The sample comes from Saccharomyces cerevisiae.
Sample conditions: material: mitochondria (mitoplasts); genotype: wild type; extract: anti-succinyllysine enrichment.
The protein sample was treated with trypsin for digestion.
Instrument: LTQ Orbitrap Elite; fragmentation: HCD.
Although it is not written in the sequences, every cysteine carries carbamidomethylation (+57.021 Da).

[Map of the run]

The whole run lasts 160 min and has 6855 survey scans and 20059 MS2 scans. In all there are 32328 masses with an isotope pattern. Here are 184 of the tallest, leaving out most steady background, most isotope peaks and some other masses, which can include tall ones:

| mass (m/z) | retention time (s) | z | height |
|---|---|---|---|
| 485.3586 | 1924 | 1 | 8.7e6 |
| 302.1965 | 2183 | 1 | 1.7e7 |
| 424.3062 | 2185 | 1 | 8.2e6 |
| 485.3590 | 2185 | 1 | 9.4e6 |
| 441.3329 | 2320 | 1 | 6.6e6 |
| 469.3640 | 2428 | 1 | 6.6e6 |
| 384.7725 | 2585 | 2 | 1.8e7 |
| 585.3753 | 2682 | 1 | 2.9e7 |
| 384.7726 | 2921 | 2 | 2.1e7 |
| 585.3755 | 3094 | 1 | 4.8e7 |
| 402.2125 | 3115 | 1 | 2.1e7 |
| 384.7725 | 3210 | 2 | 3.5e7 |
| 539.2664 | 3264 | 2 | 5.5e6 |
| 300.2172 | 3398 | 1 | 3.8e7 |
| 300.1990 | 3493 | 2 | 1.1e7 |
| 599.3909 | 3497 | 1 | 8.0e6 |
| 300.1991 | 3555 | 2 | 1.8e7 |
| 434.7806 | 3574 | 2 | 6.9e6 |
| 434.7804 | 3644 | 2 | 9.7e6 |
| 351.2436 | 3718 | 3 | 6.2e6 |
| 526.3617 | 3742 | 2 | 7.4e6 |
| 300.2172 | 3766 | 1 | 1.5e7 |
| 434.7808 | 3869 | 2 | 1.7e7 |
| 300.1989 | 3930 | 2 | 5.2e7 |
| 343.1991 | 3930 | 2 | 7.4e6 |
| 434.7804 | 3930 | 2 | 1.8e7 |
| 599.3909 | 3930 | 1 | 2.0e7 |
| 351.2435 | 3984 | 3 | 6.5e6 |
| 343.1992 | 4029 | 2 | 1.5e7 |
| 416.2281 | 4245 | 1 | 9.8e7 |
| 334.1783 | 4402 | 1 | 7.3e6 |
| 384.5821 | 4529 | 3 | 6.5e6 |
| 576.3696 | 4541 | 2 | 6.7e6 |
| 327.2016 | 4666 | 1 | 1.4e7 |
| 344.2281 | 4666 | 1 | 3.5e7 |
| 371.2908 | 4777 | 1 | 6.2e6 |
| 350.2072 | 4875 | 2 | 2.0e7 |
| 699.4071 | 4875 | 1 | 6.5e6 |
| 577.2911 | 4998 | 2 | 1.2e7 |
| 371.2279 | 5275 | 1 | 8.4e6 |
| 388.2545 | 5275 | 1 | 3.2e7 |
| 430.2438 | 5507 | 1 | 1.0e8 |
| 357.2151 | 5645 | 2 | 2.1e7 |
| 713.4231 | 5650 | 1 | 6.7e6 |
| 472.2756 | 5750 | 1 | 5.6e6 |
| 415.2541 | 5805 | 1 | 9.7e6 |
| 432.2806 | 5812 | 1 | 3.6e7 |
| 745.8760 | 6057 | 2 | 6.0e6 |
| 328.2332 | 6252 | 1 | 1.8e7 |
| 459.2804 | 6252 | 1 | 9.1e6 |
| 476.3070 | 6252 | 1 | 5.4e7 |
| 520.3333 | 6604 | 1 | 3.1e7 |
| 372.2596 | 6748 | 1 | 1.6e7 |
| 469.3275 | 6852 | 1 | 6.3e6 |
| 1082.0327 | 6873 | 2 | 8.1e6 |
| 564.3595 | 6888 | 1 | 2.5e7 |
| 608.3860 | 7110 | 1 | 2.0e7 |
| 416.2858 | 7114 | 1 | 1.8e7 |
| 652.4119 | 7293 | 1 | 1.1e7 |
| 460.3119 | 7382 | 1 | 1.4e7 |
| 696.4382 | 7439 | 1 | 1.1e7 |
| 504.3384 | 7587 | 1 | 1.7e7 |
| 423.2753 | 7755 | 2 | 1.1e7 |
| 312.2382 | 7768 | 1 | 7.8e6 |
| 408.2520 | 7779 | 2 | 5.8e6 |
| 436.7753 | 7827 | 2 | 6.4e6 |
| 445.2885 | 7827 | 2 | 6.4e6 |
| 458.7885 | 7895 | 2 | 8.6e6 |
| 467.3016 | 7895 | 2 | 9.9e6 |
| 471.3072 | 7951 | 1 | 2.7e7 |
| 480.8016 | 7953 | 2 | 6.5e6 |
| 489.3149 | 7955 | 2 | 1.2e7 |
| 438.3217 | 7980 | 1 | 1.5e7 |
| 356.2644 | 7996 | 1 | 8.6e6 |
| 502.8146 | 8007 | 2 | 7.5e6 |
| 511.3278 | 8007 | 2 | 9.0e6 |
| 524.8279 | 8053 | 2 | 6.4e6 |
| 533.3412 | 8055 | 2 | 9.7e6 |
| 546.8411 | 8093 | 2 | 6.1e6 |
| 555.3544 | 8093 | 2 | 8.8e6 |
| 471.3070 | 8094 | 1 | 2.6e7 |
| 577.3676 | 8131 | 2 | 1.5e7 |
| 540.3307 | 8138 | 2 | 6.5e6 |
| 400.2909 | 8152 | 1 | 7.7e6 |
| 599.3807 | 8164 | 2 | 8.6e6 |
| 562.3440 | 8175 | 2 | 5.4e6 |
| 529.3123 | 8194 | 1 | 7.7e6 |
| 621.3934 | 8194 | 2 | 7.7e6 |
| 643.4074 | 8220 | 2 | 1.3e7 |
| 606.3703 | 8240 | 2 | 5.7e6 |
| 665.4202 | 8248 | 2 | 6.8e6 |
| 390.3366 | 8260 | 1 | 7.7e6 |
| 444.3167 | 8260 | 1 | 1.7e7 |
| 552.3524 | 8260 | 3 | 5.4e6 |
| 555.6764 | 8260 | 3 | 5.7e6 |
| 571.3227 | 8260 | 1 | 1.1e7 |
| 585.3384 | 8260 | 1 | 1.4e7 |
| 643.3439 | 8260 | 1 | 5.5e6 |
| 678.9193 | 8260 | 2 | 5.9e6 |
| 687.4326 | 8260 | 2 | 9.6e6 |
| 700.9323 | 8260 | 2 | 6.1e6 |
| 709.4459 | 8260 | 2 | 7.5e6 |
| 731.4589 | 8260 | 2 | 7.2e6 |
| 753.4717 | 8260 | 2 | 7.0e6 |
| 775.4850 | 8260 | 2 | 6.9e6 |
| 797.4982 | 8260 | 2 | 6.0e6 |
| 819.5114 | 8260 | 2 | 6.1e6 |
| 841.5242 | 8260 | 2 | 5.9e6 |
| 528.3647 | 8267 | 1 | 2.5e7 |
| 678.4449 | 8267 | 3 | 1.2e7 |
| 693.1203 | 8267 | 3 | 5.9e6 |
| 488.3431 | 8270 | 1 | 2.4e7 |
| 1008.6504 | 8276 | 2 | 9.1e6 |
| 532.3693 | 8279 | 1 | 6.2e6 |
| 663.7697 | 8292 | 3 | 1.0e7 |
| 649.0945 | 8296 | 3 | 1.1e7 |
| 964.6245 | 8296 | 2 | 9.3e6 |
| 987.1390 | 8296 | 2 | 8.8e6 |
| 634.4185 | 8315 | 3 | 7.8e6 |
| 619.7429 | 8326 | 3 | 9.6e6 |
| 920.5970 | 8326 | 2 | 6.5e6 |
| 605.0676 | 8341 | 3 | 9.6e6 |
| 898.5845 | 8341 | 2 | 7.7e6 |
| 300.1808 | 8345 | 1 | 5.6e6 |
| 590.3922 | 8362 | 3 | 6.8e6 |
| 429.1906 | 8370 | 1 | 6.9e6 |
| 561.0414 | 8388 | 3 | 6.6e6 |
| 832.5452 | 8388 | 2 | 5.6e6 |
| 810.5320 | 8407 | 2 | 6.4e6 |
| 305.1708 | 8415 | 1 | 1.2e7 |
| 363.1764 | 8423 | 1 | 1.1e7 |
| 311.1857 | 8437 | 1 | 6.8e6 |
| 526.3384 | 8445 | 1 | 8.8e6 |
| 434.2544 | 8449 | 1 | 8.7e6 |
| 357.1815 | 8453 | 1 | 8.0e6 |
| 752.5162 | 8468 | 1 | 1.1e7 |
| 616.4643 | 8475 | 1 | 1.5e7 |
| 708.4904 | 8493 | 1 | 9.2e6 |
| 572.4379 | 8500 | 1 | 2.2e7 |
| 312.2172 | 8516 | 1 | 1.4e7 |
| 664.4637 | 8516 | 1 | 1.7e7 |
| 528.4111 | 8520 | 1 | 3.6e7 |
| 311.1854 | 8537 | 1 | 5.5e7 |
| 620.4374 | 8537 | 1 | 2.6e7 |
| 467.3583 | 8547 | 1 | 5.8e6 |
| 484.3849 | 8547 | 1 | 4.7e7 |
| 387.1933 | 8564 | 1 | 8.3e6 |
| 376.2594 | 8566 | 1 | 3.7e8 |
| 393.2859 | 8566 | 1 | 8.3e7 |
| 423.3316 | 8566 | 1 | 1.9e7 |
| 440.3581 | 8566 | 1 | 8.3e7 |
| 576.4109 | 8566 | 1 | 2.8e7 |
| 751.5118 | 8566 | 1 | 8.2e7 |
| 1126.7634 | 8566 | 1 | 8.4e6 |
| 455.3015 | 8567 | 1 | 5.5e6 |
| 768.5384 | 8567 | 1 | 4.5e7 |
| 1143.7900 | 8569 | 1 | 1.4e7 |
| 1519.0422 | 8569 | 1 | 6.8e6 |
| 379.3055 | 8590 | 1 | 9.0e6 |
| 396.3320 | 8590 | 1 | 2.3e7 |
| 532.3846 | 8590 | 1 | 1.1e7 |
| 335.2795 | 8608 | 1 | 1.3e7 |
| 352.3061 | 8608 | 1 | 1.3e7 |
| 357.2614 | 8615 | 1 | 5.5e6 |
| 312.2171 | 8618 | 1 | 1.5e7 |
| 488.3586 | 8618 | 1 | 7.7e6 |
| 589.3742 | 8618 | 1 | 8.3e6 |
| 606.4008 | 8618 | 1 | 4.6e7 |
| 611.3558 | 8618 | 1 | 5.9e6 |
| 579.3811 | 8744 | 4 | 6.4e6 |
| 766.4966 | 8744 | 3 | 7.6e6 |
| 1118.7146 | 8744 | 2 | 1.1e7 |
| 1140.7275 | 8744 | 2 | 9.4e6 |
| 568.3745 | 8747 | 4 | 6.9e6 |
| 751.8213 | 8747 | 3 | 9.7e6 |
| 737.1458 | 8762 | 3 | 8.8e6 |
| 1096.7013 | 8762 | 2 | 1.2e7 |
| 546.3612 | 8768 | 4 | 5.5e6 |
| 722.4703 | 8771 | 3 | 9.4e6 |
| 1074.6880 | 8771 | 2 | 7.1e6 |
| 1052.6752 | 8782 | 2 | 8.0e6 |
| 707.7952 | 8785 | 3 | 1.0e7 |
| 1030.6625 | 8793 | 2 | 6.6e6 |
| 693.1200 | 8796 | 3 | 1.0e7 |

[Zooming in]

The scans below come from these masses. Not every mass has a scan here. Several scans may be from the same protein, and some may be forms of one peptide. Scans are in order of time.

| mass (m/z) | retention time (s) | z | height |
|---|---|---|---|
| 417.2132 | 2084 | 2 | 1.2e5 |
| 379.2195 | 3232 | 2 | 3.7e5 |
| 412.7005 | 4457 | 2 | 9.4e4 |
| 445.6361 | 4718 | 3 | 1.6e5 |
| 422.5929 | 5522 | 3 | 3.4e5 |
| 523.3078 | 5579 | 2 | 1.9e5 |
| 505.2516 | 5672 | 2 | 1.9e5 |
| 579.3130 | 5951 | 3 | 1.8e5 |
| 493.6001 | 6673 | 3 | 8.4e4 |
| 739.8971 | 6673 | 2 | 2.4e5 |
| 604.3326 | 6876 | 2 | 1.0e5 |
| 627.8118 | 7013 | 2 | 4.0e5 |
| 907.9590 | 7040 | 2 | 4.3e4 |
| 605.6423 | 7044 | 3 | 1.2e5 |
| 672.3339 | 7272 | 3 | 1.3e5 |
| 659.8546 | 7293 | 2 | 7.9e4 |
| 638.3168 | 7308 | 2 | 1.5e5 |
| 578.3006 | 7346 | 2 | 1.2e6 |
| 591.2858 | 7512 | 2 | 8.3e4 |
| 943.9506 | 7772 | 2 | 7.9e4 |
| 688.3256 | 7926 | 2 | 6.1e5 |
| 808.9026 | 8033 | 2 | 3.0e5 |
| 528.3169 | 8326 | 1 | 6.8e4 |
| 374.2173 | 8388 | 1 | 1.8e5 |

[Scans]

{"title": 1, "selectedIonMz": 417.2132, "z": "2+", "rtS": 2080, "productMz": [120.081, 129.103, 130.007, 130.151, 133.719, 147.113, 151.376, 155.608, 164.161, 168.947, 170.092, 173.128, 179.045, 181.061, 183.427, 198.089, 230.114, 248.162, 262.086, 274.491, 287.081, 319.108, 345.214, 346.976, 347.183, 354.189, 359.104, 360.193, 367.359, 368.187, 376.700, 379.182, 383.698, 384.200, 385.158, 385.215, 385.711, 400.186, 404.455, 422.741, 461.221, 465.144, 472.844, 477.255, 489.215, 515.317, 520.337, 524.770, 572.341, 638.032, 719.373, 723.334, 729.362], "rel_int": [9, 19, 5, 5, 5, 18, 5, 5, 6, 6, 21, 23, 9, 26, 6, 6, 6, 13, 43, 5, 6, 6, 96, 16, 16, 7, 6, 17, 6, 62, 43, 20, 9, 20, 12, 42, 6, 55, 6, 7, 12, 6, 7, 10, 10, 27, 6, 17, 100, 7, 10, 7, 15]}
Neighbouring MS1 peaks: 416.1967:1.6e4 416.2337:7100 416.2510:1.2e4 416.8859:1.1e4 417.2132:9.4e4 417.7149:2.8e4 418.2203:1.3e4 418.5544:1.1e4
Match: NM(+15.99)NLPTK
P(correct): 0.98
Interpreted peaks:
* 572.341 = y5
* 345.214 = y3
* 262.086 = b2
* 385.215 = precursor-CH4SO 2+
* 129.103 = y1-H2O
* 147.113 = y1
* 360.193 = y6 2+
* 248.162 = y2
* 461.221 = a4
* 489.215 = b4
* 719.373 = y6
* 359.104 = b3-NH3
* 198.089 = b2-CH4SO

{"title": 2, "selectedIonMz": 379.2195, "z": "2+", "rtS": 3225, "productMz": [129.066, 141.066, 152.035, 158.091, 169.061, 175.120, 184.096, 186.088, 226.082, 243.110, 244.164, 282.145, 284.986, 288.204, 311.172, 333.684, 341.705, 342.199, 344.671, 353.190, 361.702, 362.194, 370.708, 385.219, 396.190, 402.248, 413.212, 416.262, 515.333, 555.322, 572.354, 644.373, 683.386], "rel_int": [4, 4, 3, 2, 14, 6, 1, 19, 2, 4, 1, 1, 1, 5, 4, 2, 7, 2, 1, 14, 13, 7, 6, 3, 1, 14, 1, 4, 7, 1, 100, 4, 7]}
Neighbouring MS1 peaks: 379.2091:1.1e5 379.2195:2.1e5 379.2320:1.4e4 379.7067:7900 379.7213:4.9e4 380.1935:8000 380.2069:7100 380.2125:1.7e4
Match: GQGLNLR
P(correct): 0.99
Interpreted peaks:
* 572.354 = y5
* 186.088 = b2
* 402.248 = y3
* 169.061 = b2-NH3
* 683.386 = y6-NH3
* 515.333 = y4
* 370.708 = precursor-NH3 2+
* 175.120 = y1
* 288.204 = y2
* 243.110 = b3
* 385.219 = y3-NH3
* 226.082 = b3-NH3
* 342.199 = y6-NH3 2+
* 158.091 = a2
* 555.322 = y5-NH3

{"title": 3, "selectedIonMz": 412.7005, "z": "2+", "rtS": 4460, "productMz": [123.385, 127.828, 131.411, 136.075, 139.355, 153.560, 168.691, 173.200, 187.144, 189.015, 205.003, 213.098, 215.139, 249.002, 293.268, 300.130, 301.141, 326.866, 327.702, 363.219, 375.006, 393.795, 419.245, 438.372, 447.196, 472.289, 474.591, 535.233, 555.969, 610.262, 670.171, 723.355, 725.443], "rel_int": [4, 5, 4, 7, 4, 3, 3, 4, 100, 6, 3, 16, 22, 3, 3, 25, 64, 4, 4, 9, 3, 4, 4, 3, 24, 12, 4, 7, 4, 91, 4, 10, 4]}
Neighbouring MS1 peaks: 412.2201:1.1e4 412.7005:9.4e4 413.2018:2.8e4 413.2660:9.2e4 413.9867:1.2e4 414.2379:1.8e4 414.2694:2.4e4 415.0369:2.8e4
Match: TLYFSHG
P(correct): 0.99
Interpreted peaks:
* 187.144 = a2
* 610.262 = y5
* 300.130 = y3
* 447.196 = y4
* 215.139 = b2
* 213.098 = y2
* 136.075 = imm(Y)
* 535.233 = int(YFSH)

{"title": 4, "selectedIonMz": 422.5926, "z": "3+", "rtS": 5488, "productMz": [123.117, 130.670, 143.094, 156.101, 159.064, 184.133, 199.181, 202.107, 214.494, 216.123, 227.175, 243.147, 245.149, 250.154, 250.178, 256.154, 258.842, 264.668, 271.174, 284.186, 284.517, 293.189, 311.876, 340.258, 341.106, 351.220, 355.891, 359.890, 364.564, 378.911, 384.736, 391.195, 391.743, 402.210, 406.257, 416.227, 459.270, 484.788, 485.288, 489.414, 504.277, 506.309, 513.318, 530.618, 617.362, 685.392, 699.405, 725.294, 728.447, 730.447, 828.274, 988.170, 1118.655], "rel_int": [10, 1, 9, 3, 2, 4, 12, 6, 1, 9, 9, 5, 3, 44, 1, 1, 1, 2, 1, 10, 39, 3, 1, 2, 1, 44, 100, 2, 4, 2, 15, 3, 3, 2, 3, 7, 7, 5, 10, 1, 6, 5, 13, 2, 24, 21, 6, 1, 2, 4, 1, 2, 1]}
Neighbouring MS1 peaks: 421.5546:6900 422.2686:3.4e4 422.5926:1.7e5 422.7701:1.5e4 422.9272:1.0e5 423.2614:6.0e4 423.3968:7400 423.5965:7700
Match: not identified

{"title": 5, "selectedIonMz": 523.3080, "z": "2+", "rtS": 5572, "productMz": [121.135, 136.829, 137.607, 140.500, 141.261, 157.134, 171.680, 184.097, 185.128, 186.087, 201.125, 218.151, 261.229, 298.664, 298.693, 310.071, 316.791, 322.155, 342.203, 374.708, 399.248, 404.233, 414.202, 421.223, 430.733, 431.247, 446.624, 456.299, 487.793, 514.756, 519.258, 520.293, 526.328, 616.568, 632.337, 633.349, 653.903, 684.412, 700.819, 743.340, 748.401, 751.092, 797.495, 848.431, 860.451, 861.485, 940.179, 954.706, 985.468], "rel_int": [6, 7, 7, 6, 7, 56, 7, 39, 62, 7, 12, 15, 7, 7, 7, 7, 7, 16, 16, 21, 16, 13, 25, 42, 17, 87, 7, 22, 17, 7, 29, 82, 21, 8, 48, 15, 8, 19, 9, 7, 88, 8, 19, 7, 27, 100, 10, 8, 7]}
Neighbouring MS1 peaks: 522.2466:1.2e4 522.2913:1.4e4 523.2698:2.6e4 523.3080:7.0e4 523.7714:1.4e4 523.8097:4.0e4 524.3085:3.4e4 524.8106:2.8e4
Match: ALLK(+100.02)VVM(+15.99)R
P(correct): 0.99
Interpreted peaks:
* 861.485 = y6
* 748.401 = y5
* 431.247 = y6 2+
* 520.293 = y4
* 185.128 = b2
* 157.134 = a2
* 421.223 = y3
* 526.328 = b4
* 374.708 = y5 2+
* 487.793 = y7 2+
* 399.248 = y6-CH4SO 2+
* 322.155 = y2
* 342.203 = int(LK(+100.02))

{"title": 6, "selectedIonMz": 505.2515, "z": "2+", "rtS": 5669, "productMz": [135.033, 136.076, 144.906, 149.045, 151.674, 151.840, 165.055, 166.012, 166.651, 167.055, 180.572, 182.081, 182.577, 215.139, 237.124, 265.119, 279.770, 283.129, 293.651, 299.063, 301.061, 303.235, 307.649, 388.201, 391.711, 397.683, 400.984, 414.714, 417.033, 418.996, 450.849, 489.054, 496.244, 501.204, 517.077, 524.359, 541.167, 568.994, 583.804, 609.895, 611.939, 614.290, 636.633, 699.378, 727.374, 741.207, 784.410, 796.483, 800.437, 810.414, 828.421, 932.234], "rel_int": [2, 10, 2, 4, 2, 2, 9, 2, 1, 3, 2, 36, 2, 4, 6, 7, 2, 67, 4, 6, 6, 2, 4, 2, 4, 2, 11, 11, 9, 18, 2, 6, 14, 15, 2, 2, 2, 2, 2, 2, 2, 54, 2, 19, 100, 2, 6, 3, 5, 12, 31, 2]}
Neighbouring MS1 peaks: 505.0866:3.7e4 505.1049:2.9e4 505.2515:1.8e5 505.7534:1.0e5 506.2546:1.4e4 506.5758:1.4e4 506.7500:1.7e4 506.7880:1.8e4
Match: DRNDLITY
P(correct): 0.95
Interpreted peaks:
* 727.374 = b6
* 283.129 = y2
* 614.290 = b5
* 182.081 = y1
* 828.421 = b7
* 699.378 = a6
* 501.204 = b4
* 496.244 = precursor-H2O 2+
* 810.414 = b7-H2O
* 414.714 = b7 2+
* 136.076 = imm(Y)
* 265.119 = y2-H2O
* 215.139 = int(IT)
* 307.649 = b5 2+

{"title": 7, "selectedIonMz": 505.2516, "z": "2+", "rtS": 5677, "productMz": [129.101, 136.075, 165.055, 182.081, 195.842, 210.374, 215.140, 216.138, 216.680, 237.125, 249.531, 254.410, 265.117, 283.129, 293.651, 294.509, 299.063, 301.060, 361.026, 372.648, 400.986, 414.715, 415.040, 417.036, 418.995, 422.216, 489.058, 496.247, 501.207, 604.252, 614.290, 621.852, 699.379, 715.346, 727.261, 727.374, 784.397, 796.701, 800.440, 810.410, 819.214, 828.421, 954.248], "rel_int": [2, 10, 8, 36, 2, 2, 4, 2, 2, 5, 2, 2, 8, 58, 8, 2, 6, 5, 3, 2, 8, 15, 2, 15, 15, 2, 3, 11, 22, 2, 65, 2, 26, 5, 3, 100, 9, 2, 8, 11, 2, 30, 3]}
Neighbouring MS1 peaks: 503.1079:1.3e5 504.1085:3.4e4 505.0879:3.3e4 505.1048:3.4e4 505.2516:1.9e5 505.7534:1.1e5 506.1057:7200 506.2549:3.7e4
The same precursor as scan 6 and at about the same time. The peaks in common include scan 6's b4, b5, b6, b7, b7 2+, y1 and y2.
Match: DRNDLITY
P(correct): 0.95
Interpreted peaks:
* 727.374 = b6
* 614.290 = b5
* 283.129 = y2
* 182.081 = y1
* 828.421 = b7
* 699.379 = a6
* 501.207 = b4
* 414.715 = b7 2+
* 496.247 = precursor-H2O 2+
* 810.410 = b7-H2O
* 136.075 = imm(Y)
* 265.117 = y2-H2O
* 215.140 = int(IT)

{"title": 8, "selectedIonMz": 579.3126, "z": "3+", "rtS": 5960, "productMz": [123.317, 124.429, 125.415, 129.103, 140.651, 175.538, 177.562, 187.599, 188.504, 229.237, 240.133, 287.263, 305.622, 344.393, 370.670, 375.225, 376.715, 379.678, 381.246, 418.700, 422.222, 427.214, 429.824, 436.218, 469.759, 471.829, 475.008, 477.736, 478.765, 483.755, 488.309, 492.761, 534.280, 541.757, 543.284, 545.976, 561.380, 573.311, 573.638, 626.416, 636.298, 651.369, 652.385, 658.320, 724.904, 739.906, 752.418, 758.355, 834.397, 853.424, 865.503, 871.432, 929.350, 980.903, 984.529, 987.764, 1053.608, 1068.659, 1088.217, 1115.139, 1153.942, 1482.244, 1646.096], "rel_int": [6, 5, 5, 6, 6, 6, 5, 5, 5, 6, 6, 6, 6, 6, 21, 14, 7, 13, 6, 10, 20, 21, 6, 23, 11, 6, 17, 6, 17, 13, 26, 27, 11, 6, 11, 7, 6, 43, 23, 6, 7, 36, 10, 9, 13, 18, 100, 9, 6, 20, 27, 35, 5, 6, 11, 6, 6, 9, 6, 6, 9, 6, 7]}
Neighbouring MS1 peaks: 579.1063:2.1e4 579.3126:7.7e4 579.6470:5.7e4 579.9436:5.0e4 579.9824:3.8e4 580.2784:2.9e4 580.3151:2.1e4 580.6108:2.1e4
Match: EKDRNDLITYLK(+100.02)K
P(correct): 0.65
Other contenders: EKDRNDLITYLKK(+100.02), 0.30
Interpreted peaks, taking the likeliest candidate:
* 752.418 = y5
* 573.311 = precursor-H2O 3+
* 651.369 = y4
* 871.432 = b7
* 865.503 = y6
* 492.761 = b8 2+
* 488.309 = y3
* 436.218 = b7 2+
* 573.638 = precursor-NH3 3+
* 427.214 = b7-H2O 2+
* 370.670 = b6-H2O 2+
* 853.424 = b7-H2O
* 739.906 = y11 2+
* 375.225 = y2
* 379.678 = b6 2+
* 483.755 = b8-H2O 2+
* 543.284 = b9 2+
* 984.529 = b8
* 534.280 = b9-H2O 2+
* 758.355 = b6
* 376.715 = y5 2+
* 129.103 = y1-H2O
* 240.133 = b2-H2O

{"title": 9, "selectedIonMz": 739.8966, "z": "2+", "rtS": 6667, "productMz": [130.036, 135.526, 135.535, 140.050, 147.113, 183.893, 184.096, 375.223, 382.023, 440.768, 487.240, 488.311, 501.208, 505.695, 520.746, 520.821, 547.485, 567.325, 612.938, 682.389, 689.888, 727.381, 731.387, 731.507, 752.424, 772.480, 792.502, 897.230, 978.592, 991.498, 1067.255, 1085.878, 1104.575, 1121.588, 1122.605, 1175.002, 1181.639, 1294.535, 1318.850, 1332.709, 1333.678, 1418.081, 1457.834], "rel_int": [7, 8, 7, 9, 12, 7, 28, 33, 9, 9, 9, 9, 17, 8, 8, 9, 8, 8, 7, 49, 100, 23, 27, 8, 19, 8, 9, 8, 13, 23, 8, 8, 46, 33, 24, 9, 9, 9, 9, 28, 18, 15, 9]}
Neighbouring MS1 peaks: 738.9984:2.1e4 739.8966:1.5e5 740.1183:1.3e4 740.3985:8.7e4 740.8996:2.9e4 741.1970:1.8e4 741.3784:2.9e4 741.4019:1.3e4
Compared with scan 7, this peptide measures about 469.29 Da heavier. Shared peaks include scan 7's b4 and b6. Moved by the same mass: scan 7's y2 to 752.424 (y5 here).
Match: DRNDLITYLK(+100.02)K
P(correct): 0.95
Interpreted peaks:
* 682.389 = y10 2+
* 1104.575 = b9
* 375.223 = y2
* 731.387 = precursor-NH3 2+
* 727.381 = b6
* 991.498 = b8
* 752.424 = y5
* 501.208 = b4
* 978.592 = y7
* 147.113 = y1
* 487.240 = b8-H2O 2+
* 488.311 = y3

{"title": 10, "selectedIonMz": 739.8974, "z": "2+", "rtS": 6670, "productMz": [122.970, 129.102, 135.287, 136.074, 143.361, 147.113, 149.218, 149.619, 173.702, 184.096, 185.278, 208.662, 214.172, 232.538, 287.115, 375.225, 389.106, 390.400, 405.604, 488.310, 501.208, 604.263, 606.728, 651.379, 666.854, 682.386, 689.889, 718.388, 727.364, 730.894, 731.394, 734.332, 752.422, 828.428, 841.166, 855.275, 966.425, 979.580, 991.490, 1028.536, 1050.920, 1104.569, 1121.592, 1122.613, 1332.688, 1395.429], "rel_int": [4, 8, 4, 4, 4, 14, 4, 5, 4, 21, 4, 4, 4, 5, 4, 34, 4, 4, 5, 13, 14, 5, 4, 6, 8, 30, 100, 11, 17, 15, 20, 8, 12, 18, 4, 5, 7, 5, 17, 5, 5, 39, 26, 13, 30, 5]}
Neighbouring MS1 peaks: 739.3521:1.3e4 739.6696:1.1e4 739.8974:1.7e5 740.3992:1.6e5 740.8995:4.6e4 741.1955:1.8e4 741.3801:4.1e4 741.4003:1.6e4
The same precursor as scan 9 and at about the same time. Recurring here: scan 9's b6, b8, b9, y1, y2, y3, y5 and y10 2+.
Match: DRNDLITYLK(+100.02)K
P(correct): 0.99
Interpreted peaks:
* 1104.569 = b9
* 375.225 = y2
* 1332.688 = b10
* 682.386 = y10 2+
* 731.394 = precursor-NH3 2+
* 828.428 = b7
* 727.364 = b6
* 991.490 = b8
* 730.894 = precursor-H2O 2+
* 501.208 = b4
* 147.113 = y1
* 488.310 = y3
* 752.422 = y5
* 129.102 = y1-H2O
* 666.854 = b10 2+
* 651.379 = y4
* 136.074 = imm(Y)

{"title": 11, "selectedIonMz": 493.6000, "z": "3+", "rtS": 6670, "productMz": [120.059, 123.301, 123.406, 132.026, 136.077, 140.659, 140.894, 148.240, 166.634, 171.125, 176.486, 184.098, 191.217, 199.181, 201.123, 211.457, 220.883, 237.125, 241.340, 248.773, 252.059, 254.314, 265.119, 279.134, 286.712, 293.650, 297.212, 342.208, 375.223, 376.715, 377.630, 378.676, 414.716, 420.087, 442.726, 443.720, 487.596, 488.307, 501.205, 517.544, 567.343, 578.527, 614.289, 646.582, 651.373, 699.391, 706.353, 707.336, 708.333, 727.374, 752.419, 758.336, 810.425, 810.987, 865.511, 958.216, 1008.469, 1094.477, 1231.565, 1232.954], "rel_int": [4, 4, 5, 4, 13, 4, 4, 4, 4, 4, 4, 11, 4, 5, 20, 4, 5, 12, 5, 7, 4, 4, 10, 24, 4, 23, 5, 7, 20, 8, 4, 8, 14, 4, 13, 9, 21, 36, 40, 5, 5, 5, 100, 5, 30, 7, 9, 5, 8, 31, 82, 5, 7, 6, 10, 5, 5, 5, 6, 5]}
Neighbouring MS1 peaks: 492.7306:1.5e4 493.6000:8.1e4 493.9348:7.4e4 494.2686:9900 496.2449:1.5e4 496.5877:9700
Same neutral mass as scan 9, in a different charge state and at about the same time. A modification may sit on another residue here, which would move the fragments between the two sites. The peaks in common include scan 9's b4, b6, y2, y3 and y5.
Match: DRNDLITYLKK(+100.02)
P(correct): 0.80
Other contenders: DRNDLITYLK(+100.02)K, 0.20
Interpreted peaks, taking the likeliest candidate:
* 614.289 = b5
* 752.419 = y5
* 501.205 = b4
* 488.307 = y3
* 727.374 = b6
* 651.373 = y4
* 487.596 = precursor-H2O 3+
* 375.223 = y2
* 414.716 = b7 2+
* 136.077 = imm(Y)
* 237.125 = int(TY-CO)
* 265.119 = int(TY)
* 865.511 = y6
* 376.715 = y5 2+

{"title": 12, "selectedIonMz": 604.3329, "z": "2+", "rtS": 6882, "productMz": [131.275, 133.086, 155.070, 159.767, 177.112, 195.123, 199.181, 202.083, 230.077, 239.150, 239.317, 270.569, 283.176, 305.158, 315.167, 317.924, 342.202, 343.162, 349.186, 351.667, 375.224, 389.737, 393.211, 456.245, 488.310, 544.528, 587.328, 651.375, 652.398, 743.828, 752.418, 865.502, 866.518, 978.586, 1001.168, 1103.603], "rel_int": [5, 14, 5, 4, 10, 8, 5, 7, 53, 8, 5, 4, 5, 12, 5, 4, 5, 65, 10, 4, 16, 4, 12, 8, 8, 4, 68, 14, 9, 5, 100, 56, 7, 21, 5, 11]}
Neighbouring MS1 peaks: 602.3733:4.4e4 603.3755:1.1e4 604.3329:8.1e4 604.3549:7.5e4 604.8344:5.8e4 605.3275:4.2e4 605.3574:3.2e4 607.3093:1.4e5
Relative to scan 9, this peptide measures about 271.13 Da lighter. The peaks in common include scan 9's y2, y3, y5 and y7. Shifted by that mass: scan 9's b4 to 230.077 (b2 here), b6 to 456.245 (b4 here).
Match: NDLITYLK(+100.02)K
P(correct): 0.70
Other contenders: NDLITYLKK(+100.02), 0.25
Interpreted peaks, taking the likeliest candidate:
* 752.418 = y5
* 343.162 = b3
* 865.502 = y6
* 230.077 = b2
* 978.586 = y7
* 375.224 = y2
* 651.375 = y4
* 456.245 = b4
* 488.310 = y3
* 202.083 = a2
* 315.167 = a3
* 342.202 = int(LK(+100.02))

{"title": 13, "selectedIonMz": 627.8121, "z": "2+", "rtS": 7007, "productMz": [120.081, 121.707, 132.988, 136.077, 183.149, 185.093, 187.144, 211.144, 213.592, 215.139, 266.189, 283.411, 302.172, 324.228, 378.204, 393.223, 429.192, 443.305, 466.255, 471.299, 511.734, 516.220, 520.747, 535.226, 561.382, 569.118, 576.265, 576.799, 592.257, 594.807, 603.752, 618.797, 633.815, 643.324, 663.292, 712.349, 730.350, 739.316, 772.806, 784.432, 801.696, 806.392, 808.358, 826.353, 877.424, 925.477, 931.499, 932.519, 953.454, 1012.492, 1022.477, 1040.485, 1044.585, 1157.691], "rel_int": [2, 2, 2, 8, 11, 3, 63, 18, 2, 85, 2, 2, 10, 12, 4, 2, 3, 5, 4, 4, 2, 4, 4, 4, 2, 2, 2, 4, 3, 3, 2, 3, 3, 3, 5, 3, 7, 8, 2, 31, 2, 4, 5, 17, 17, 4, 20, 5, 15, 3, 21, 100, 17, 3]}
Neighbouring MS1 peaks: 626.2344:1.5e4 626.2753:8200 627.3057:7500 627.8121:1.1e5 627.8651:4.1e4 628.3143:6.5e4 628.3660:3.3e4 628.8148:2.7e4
Relative to scan 3, this peptide measures about 430.22 Da heavier. The peaks in common include that scan's b2. Moved by the same mass: that scan's y2 to 643.324 (y6 here), y3 to 730.350 (y7 here), y4 to 877.424 (y8 here).
Match: TLYFSHGFSPV
P(correct): 0.99
Interpreted peaks:
* 1040.485 = b9
* 215.139 = b2
* 187.144 = a2
* 1022.477 = b9-H2O
* 877.424 = y8
* 953.454 = b8
* 302.172 = y3
* 136.077 = imm(Y)
* 730.350 = y7
* 806.392 = b7
* 520.747 = b9 2+
* 378.204 = b3
* 643.324 = y6
* 185.093 = int(SP)
* 429.192 = int(FSHG)
* 1012.492 = a9
* 712.349 = y7-H2O
* 120.081 = imm(F)

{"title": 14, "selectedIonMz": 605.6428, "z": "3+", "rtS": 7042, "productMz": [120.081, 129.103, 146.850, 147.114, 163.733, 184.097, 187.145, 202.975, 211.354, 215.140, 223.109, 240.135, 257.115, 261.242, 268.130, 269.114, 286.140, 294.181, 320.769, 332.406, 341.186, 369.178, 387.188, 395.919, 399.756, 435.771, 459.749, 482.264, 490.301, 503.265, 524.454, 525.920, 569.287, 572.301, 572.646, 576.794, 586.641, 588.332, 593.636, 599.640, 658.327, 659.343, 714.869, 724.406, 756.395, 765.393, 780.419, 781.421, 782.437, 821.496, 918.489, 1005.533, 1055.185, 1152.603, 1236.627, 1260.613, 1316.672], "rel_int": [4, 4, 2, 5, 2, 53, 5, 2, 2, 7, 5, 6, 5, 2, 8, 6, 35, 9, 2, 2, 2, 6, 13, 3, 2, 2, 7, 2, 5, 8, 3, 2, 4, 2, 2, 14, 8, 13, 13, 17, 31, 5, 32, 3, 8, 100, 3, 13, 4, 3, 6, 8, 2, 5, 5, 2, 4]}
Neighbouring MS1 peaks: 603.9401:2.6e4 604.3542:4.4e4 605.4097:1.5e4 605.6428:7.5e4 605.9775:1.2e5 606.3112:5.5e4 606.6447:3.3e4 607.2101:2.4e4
Match: GK(+100.02)TLYFSHGFSPVFK
P(correct): 0.99
Interpreted peaks:
* 765.393 = y13 2+
* 286.140 = b2
* 714.869 = y12 2+
* 658.327 = y11 2+
* 599.640 = precursor-H2O 3+
* 576.794 = y10 2+
* 387.188 = b3
* 781.421 = y7
* 294.181 = y2
* 756.395 = y13-H2O 2+
* 268.130 = b2-H2O
* 1005.533 = y9
* 503.265 = y9 2+
* 459.749 = y8 2+
* 215.140 = int(TL)
* 269.114 = b2-NH3
* 918.489 = y8
* 369.178 = b3-H2O
* 147.114 = y1
* 187.145 = int(TL-CO)
* 1152.603 = y10
* 490.301 = y4
* 120.081 = imm(F)
* 129.103 = y1-H2O
* 724.406 = y6
* 482.264 = b4-H2O

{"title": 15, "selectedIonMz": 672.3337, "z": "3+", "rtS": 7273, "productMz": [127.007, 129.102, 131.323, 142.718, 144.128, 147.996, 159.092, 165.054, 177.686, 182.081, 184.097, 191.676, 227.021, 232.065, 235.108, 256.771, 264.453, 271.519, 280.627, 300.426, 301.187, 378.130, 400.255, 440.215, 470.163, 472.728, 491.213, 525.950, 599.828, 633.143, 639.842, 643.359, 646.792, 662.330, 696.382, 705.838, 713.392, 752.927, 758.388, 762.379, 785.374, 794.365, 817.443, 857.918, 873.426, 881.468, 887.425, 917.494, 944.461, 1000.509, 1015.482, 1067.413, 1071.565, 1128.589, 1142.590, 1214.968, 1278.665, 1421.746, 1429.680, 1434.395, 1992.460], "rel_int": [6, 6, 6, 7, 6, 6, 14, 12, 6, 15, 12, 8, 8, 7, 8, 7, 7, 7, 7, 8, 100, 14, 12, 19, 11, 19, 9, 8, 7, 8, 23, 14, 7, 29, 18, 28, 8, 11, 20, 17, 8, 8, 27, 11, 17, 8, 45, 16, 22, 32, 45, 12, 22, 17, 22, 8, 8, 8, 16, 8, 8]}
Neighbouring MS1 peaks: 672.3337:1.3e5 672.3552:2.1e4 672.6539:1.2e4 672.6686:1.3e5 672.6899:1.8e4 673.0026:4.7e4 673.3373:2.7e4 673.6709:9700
Match: KDGASWK(+100.02)AAIEDGWVPGK
P(correct): 0.90
Other contenders: K(+100.02)DGASWKAAIEDGWVPGK, 0.05
Interpreted peaks, taking the likeliest candidate:
* 301.187 = y3
* 1015.482 = b9
* 887.425 = y8
* 1000.509 = y9
* 1142.590 = y11
* 1071.565 = y10
* 944.461 = b8
* 758.388 = y7
* 472.728 = b8 2+
* 1128.589 = b10
* 873.426 = b7
* 1429.680 = b13
* 643.359 = y6
* 159.092 = imm(W)
* 400.255 = y4
* 857.918 = b15 2+
* 129.102 = y1-H2O

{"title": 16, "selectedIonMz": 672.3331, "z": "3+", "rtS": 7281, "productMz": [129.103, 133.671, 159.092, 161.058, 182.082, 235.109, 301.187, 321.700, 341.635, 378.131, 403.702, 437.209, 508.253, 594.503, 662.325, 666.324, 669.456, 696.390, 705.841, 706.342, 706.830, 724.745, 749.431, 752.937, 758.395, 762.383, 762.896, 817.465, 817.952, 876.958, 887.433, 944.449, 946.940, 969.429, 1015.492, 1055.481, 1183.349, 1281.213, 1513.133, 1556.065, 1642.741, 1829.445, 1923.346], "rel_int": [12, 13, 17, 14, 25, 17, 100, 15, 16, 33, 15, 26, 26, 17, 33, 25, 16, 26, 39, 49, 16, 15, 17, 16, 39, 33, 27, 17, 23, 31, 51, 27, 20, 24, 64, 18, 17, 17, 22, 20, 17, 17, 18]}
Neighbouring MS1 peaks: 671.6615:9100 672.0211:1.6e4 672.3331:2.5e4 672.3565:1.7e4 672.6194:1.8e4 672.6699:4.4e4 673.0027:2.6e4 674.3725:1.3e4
Same precursor as scan 15 and at about the same time. Recurring here: scan 15's b8, b9, y3, y7 and y8.
Match: KDGASWK(+100.02)AAIEDGWVPGK
P(correct): 0.55
Other contenders: K(+100.02)DGASWKAAIEDGWVPGK, 0.30
Interpreted peaks, taking the likeliest candidate:
* 301.187 = y3
* 1015.492 = b9
* 887.433 = y8
* 706.342 = b13-H2O 2+
* 758.395 = y7
* 944.449 = b8
* 508.253 = b9 2+
* 437.209 = b7 2+
* 666.324 = precursor-H2O 3+
* 159.092 = imm(W)
* 706.830 = b13-NH3 2+
* 129.103 = y1-H2O

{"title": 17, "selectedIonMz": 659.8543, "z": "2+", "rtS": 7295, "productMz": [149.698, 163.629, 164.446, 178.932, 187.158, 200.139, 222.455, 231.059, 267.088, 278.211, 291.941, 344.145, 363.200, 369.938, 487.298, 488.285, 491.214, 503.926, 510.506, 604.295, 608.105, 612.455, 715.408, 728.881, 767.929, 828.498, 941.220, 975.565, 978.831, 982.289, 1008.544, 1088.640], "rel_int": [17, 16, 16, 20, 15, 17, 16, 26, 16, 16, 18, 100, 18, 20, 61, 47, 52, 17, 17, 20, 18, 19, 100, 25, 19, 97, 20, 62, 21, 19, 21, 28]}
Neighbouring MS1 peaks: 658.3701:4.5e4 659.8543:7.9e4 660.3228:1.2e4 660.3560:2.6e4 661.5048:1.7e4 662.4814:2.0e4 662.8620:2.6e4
Match: DDLFIK(+100.02)AIQR
P(correct): 0.99
Interpreted peaks:
* 715.408 = y5
* 344.145 = b3
* 828.498 = y6
* 975.565 = y7
* 487.298 = y4
* 491.214 = b4
* 488.285 = y7 2+
* 1088.640 = y8
* 231.059 = b2
* 604.295 = b5

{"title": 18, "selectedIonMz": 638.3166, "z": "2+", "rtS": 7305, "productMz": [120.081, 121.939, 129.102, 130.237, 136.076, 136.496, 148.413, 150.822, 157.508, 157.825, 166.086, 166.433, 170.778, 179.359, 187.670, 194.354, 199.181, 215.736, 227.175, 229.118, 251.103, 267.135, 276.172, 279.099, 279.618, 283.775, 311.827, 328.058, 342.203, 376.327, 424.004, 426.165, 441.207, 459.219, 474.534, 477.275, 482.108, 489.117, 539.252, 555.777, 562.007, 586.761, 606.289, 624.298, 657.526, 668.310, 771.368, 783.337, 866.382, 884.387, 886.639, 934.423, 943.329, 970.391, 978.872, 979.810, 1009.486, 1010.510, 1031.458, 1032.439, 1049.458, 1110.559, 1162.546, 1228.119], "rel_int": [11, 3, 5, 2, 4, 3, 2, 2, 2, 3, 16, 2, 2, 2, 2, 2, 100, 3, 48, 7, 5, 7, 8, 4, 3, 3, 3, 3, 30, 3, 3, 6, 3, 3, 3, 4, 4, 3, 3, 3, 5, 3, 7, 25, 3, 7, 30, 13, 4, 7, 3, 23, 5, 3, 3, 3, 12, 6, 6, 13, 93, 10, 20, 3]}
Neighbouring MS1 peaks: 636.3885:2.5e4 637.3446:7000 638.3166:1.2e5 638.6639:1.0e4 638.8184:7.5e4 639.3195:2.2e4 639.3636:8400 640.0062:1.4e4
Match: LLDYFKNDTF
P(correct): 0.99
Interpreted peaks:
* 199.181 = a2
* 1049.458 = y8
* 227.175 = b2
* 771.368 = y6
* 342.203 = b3
* 624.298 = y5
* 934.423 = y7
* 1162.546 = y9
* 166.086 = y1
* 1032.439 = y8-NH3
* 120.081 = imm(F)
* 276.172 = int(FK)
* 606.289 = y5-H2O
* 229.118 = int(LD)
* 267.135 = y2
* 1031.458 = y8-H2O
* 426.165 = int(DYF)
* 251.103 = int(DY-CO)
* 136.076 = imm(Y)
* 279.099 = int(DY)
* 555.777 = b9 2+
* 459.219 = int(KNDT)
* 539.252 = int(LDYF)

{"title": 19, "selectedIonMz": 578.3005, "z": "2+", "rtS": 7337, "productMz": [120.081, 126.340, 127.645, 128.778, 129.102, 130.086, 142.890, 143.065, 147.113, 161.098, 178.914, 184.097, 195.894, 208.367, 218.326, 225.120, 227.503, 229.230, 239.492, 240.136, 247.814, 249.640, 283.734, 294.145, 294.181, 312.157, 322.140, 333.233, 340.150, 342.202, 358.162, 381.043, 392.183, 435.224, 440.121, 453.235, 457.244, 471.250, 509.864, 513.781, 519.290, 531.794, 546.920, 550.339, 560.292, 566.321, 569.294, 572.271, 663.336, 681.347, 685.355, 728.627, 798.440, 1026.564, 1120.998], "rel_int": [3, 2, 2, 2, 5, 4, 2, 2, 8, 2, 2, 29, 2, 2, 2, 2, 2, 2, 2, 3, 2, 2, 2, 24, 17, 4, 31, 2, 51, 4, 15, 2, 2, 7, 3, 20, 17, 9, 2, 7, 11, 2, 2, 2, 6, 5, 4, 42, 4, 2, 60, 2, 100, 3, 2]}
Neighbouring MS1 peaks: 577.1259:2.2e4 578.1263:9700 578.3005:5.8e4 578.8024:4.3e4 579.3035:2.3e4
Match: EK(+100.02)LLDYFK
P(correct): 0.99
Interpreted peaks:
* 798.440 = y6
* 685.355 = y5
* 340.150 = b2-H2O
* 572.271 = y4
* 453.235 = b3-H2O
* 294.181 = y2
* 457.244 = y3
* 358.162 = b2
* 471.250 = b3
* 147.113 = y1
* 513.781 = y7 2+
* 566.321 = b4-H2O
* 129.102 = y1-H2O
* 569.294 = precursor-H2O 2+
* 342.202 = int(K(+100.02)L)
* 130.086 = y1-NH3
* 120.081 = imm(F)
* 392.183 = int(LDY)
* 681.347 = b5-H2O

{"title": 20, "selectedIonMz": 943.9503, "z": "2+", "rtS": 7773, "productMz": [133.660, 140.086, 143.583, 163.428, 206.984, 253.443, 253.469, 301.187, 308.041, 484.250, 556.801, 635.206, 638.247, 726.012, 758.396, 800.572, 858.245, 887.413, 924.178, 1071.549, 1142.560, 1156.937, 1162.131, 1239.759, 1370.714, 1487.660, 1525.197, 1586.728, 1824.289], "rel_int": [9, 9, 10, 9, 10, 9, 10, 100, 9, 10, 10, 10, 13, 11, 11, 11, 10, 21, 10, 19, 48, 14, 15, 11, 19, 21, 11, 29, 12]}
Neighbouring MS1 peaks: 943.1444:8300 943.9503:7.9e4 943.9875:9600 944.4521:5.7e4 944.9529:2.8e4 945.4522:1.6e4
Compared with scan 15, the neutral mass is about 128.09 Da lighter. Recurring here: scan 15's y3, y7, y8 and y10.
Match: DGASWK(+100.02)AAIEDGWVPGK
P(correct): 0.90
Interpreted peaks:
* 301.187 = y3
* 1586.728 = b14
* 887.413 = y8
* 1487.660 = b13
* 1370.714 = y12
* 1071.549 = y10
* 758.396 = y7

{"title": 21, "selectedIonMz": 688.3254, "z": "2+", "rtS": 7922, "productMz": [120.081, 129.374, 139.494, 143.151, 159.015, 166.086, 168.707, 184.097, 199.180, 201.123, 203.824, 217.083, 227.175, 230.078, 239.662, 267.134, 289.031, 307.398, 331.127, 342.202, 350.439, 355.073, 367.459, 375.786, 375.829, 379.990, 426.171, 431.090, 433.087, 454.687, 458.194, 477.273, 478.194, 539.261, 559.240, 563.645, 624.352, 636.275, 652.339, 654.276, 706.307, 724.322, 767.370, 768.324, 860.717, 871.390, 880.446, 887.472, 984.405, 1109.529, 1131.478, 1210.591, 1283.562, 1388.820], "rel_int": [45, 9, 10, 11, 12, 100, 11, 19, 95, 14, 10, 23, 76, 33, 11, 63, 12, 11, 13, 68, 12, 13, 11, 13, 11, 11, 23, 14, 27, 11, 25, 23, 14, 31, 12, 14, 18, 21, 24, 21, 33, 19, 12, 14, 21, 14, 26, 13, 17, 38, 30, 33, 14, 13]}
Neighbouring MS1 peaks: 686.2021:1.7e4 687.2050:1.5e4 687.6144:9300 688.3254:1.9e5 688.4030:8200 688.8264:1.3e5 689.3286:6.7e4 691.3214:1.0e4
Compared with scan 18, this peptide measures about 100.02 Da heavier. The peaks in common include scan 18's b2, b3, y1 and y2. Shifted by that mass: that scan's y5 to 724.322, y6 to 871.390.
Match: LLDYFK(+100.02)NDTF
P(correct): 0.90
Interpreted peaks:
* 166.086 = y1
* 199.180 = a2
* 227.175 = b2
* 342.202 = b3
* 267.134 = y2
* 120.081 = imm(F)
* 1109.529 = b8
* 230.078 = int(ND)
* 706.307 = y5-H2O
* 1131.478 = y8-H2O
* 880.446 = b6
* 652.339 = b5
* 217.083 = int(DT)
* 654.276 = int(DYFK(+100.02))
* 724.322 = y5
* 478.194 = y4-H2O
* 871.390 = y6
* 331.127 = int(NDT)
* 559.240 = int(K(+100.02)NDT)

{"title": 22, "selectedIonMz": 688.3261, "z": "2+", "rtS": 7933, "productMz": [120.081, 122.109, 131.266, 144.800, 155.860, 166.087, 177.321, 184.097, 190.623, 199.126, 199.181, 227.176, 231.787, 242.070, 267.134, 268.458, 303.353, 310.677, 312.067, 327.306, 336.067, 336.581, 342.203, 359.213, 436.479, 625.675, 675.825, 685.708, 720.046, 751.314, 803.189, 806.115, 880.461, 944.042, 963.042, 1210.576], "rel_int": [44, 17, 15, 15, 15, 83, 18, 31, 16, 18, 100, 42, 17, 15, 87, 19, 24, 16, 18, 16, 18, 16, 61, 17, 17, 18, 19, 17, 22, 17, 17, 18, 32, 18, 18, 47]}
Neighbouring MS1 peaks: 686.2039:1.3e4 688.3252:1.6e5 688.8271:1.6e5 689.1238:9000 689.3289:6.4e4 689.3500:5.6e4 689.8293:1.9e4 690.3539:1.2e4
The same precursor as scan 21 and at about the same time. The peaks in common include that scan's b2, b3, b6, y1 and y2.
Match: LLDYFK(+100.02)NDTF
P(correct): 0.90
Interpreted peaks:
* 199.181 = a2
* 267.134 = y2
* 166.087 = y1
* 342.203 = b3
* 1210.576 = b9
* 120.081 = imm(F)
* 227.176 = b2
* 880.461 = b6

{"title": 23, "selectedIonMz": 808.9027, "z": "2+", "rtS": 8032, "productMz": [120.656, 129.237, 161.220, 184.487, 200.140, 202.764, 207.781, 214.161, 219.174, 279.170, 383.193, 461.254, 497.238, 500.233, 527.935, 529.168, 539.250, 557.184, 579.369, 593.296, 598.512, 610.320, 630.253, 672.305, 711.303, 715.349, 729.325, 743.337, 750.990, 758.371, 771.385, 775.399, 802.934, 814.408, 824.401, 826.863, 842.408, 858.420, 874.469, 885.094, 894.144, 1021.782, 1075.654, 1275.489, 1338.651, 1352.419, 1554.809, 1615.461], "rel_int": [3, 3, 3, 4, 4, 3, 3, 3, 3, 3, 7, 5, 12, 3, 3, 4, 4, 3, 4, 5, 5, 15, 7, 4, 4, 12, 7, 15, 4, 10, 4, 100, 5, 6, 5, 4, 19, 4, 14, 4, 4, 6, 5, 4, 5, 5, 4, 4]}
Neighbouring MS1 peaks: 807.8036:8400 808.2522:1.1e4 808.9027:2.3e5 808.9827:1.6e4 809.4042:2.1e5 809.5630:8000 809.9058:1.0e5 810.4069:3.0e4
Match: AAIEDGWVPGK(+100.02)NLF
P(correct): 0.40
Other contenders: other, 0.60
Interpreted peaks:
* 775.399 = y6
* 842.408 = b8
* 610.320 = int(PGK(+100.02)NL)
* 743.337 = b7
* 874.469 = y7
* 497.238 = int(PGK(+100.02)N)
* 758.371 = y6-NH3
* 383.193 = int(PGK(+100.02))
* 814.408 = a8
* 1338.651 = b12
* 824.401 = b8-H2O
* 539.250 = b6-H2O
* 500.233 = b5
* 279.170 = y2

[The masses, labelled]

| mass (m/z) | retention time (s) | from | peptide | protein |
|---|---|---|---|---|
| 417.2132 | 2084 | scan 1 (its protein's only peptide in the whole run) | NM(+15.99)NLPTK | MRP2 (rests on one peptide) |
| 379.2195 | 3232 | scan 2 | GQGLNLR | ILV5 |
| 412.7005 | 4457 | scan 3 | TLYFSHG | ILV5 |
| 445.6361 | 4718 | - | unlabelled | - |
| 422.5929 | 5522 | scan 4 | unlabelled | - |
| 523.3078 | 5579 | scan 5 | ALLK(+100.02)VVM(+15.99)R | EFT1 |
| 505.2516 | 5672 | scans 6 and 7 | DRNDLITY | CYC1 (or a close relative) |
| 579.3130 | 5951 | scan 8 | EKDRNDLITYLK(+100.02)K (site uncertain) | CYC1 |
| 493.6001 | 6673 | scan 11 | DRNDLITYLKK(+100.02) (site uncertain) | CYC1 |
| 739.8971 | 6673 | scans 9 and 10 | DRNDLITYLK(+100.02)K | CYC1 |
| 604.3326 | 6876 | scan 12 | NDLITYLK(+100.02)K (site uncertain) | CYC1 |
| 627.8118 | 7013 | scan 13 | TLYFSHGFSPV | ILV5 |
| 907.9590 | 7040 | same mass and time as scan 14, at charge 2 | GK(+100.02)TLYFSHGFSPVFK | ILV5 |
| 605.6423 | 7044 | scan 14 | GK(+100.02)TLYFSHGFSPVFK | ILV5 |
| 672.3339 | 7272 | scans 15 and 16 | KDGASWK(+100.02)AAIEDGWVPGK (site uncertain) | ILV5 |
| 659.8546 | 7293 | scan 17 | DDLFIK(+100.02)AIQR | EFT1 |
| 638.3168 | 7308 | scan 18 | LLDYFKNDTF | ILV5 |
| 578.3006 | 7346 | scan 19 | EK(+100.02)LLDYFK | ILV5 |
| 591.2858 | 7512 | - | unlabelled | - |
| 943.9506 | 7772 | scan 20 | DGASWK(+100.02)AAIEDGWVPGK | ILV5 |
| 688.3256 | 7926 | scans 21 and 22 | LLDYFK(+100.02)NDTF | ILV5 |
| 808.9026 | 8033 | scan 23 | AAIEDGWVPGK(+100.02)NLF (only a guess) | ILV5, if the peptide is right |
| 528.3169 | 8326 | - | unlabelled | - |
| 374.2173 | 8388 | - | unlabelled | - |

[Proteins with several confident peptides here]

- Scans 2, 3, 13, 14, 15, 16, 18, 19, 20, 21 and 22: 8 peptides of Ketol-acid reductoisomerase, mitochondrial (ILV5, P06168). These scans cover residues 69-80, 91-97, 109-126 and 164-178 of its 395 residues. Scan 23 may belong here too.
- Scans 5 and 17: 2 peptides of Elongation factor 2 (EFT1, P32324). These scans cover residues 318-325 and 424-433 of its 842 residues.
- Scans 6, 7, 8, 9, 10, 11 and 12: 4 peptides of Cytochrome c isoform 1 (CYC1, P00044). These scans cover residues 94-106 of its 109 residues. 1 of the peptides could also come from a close relative.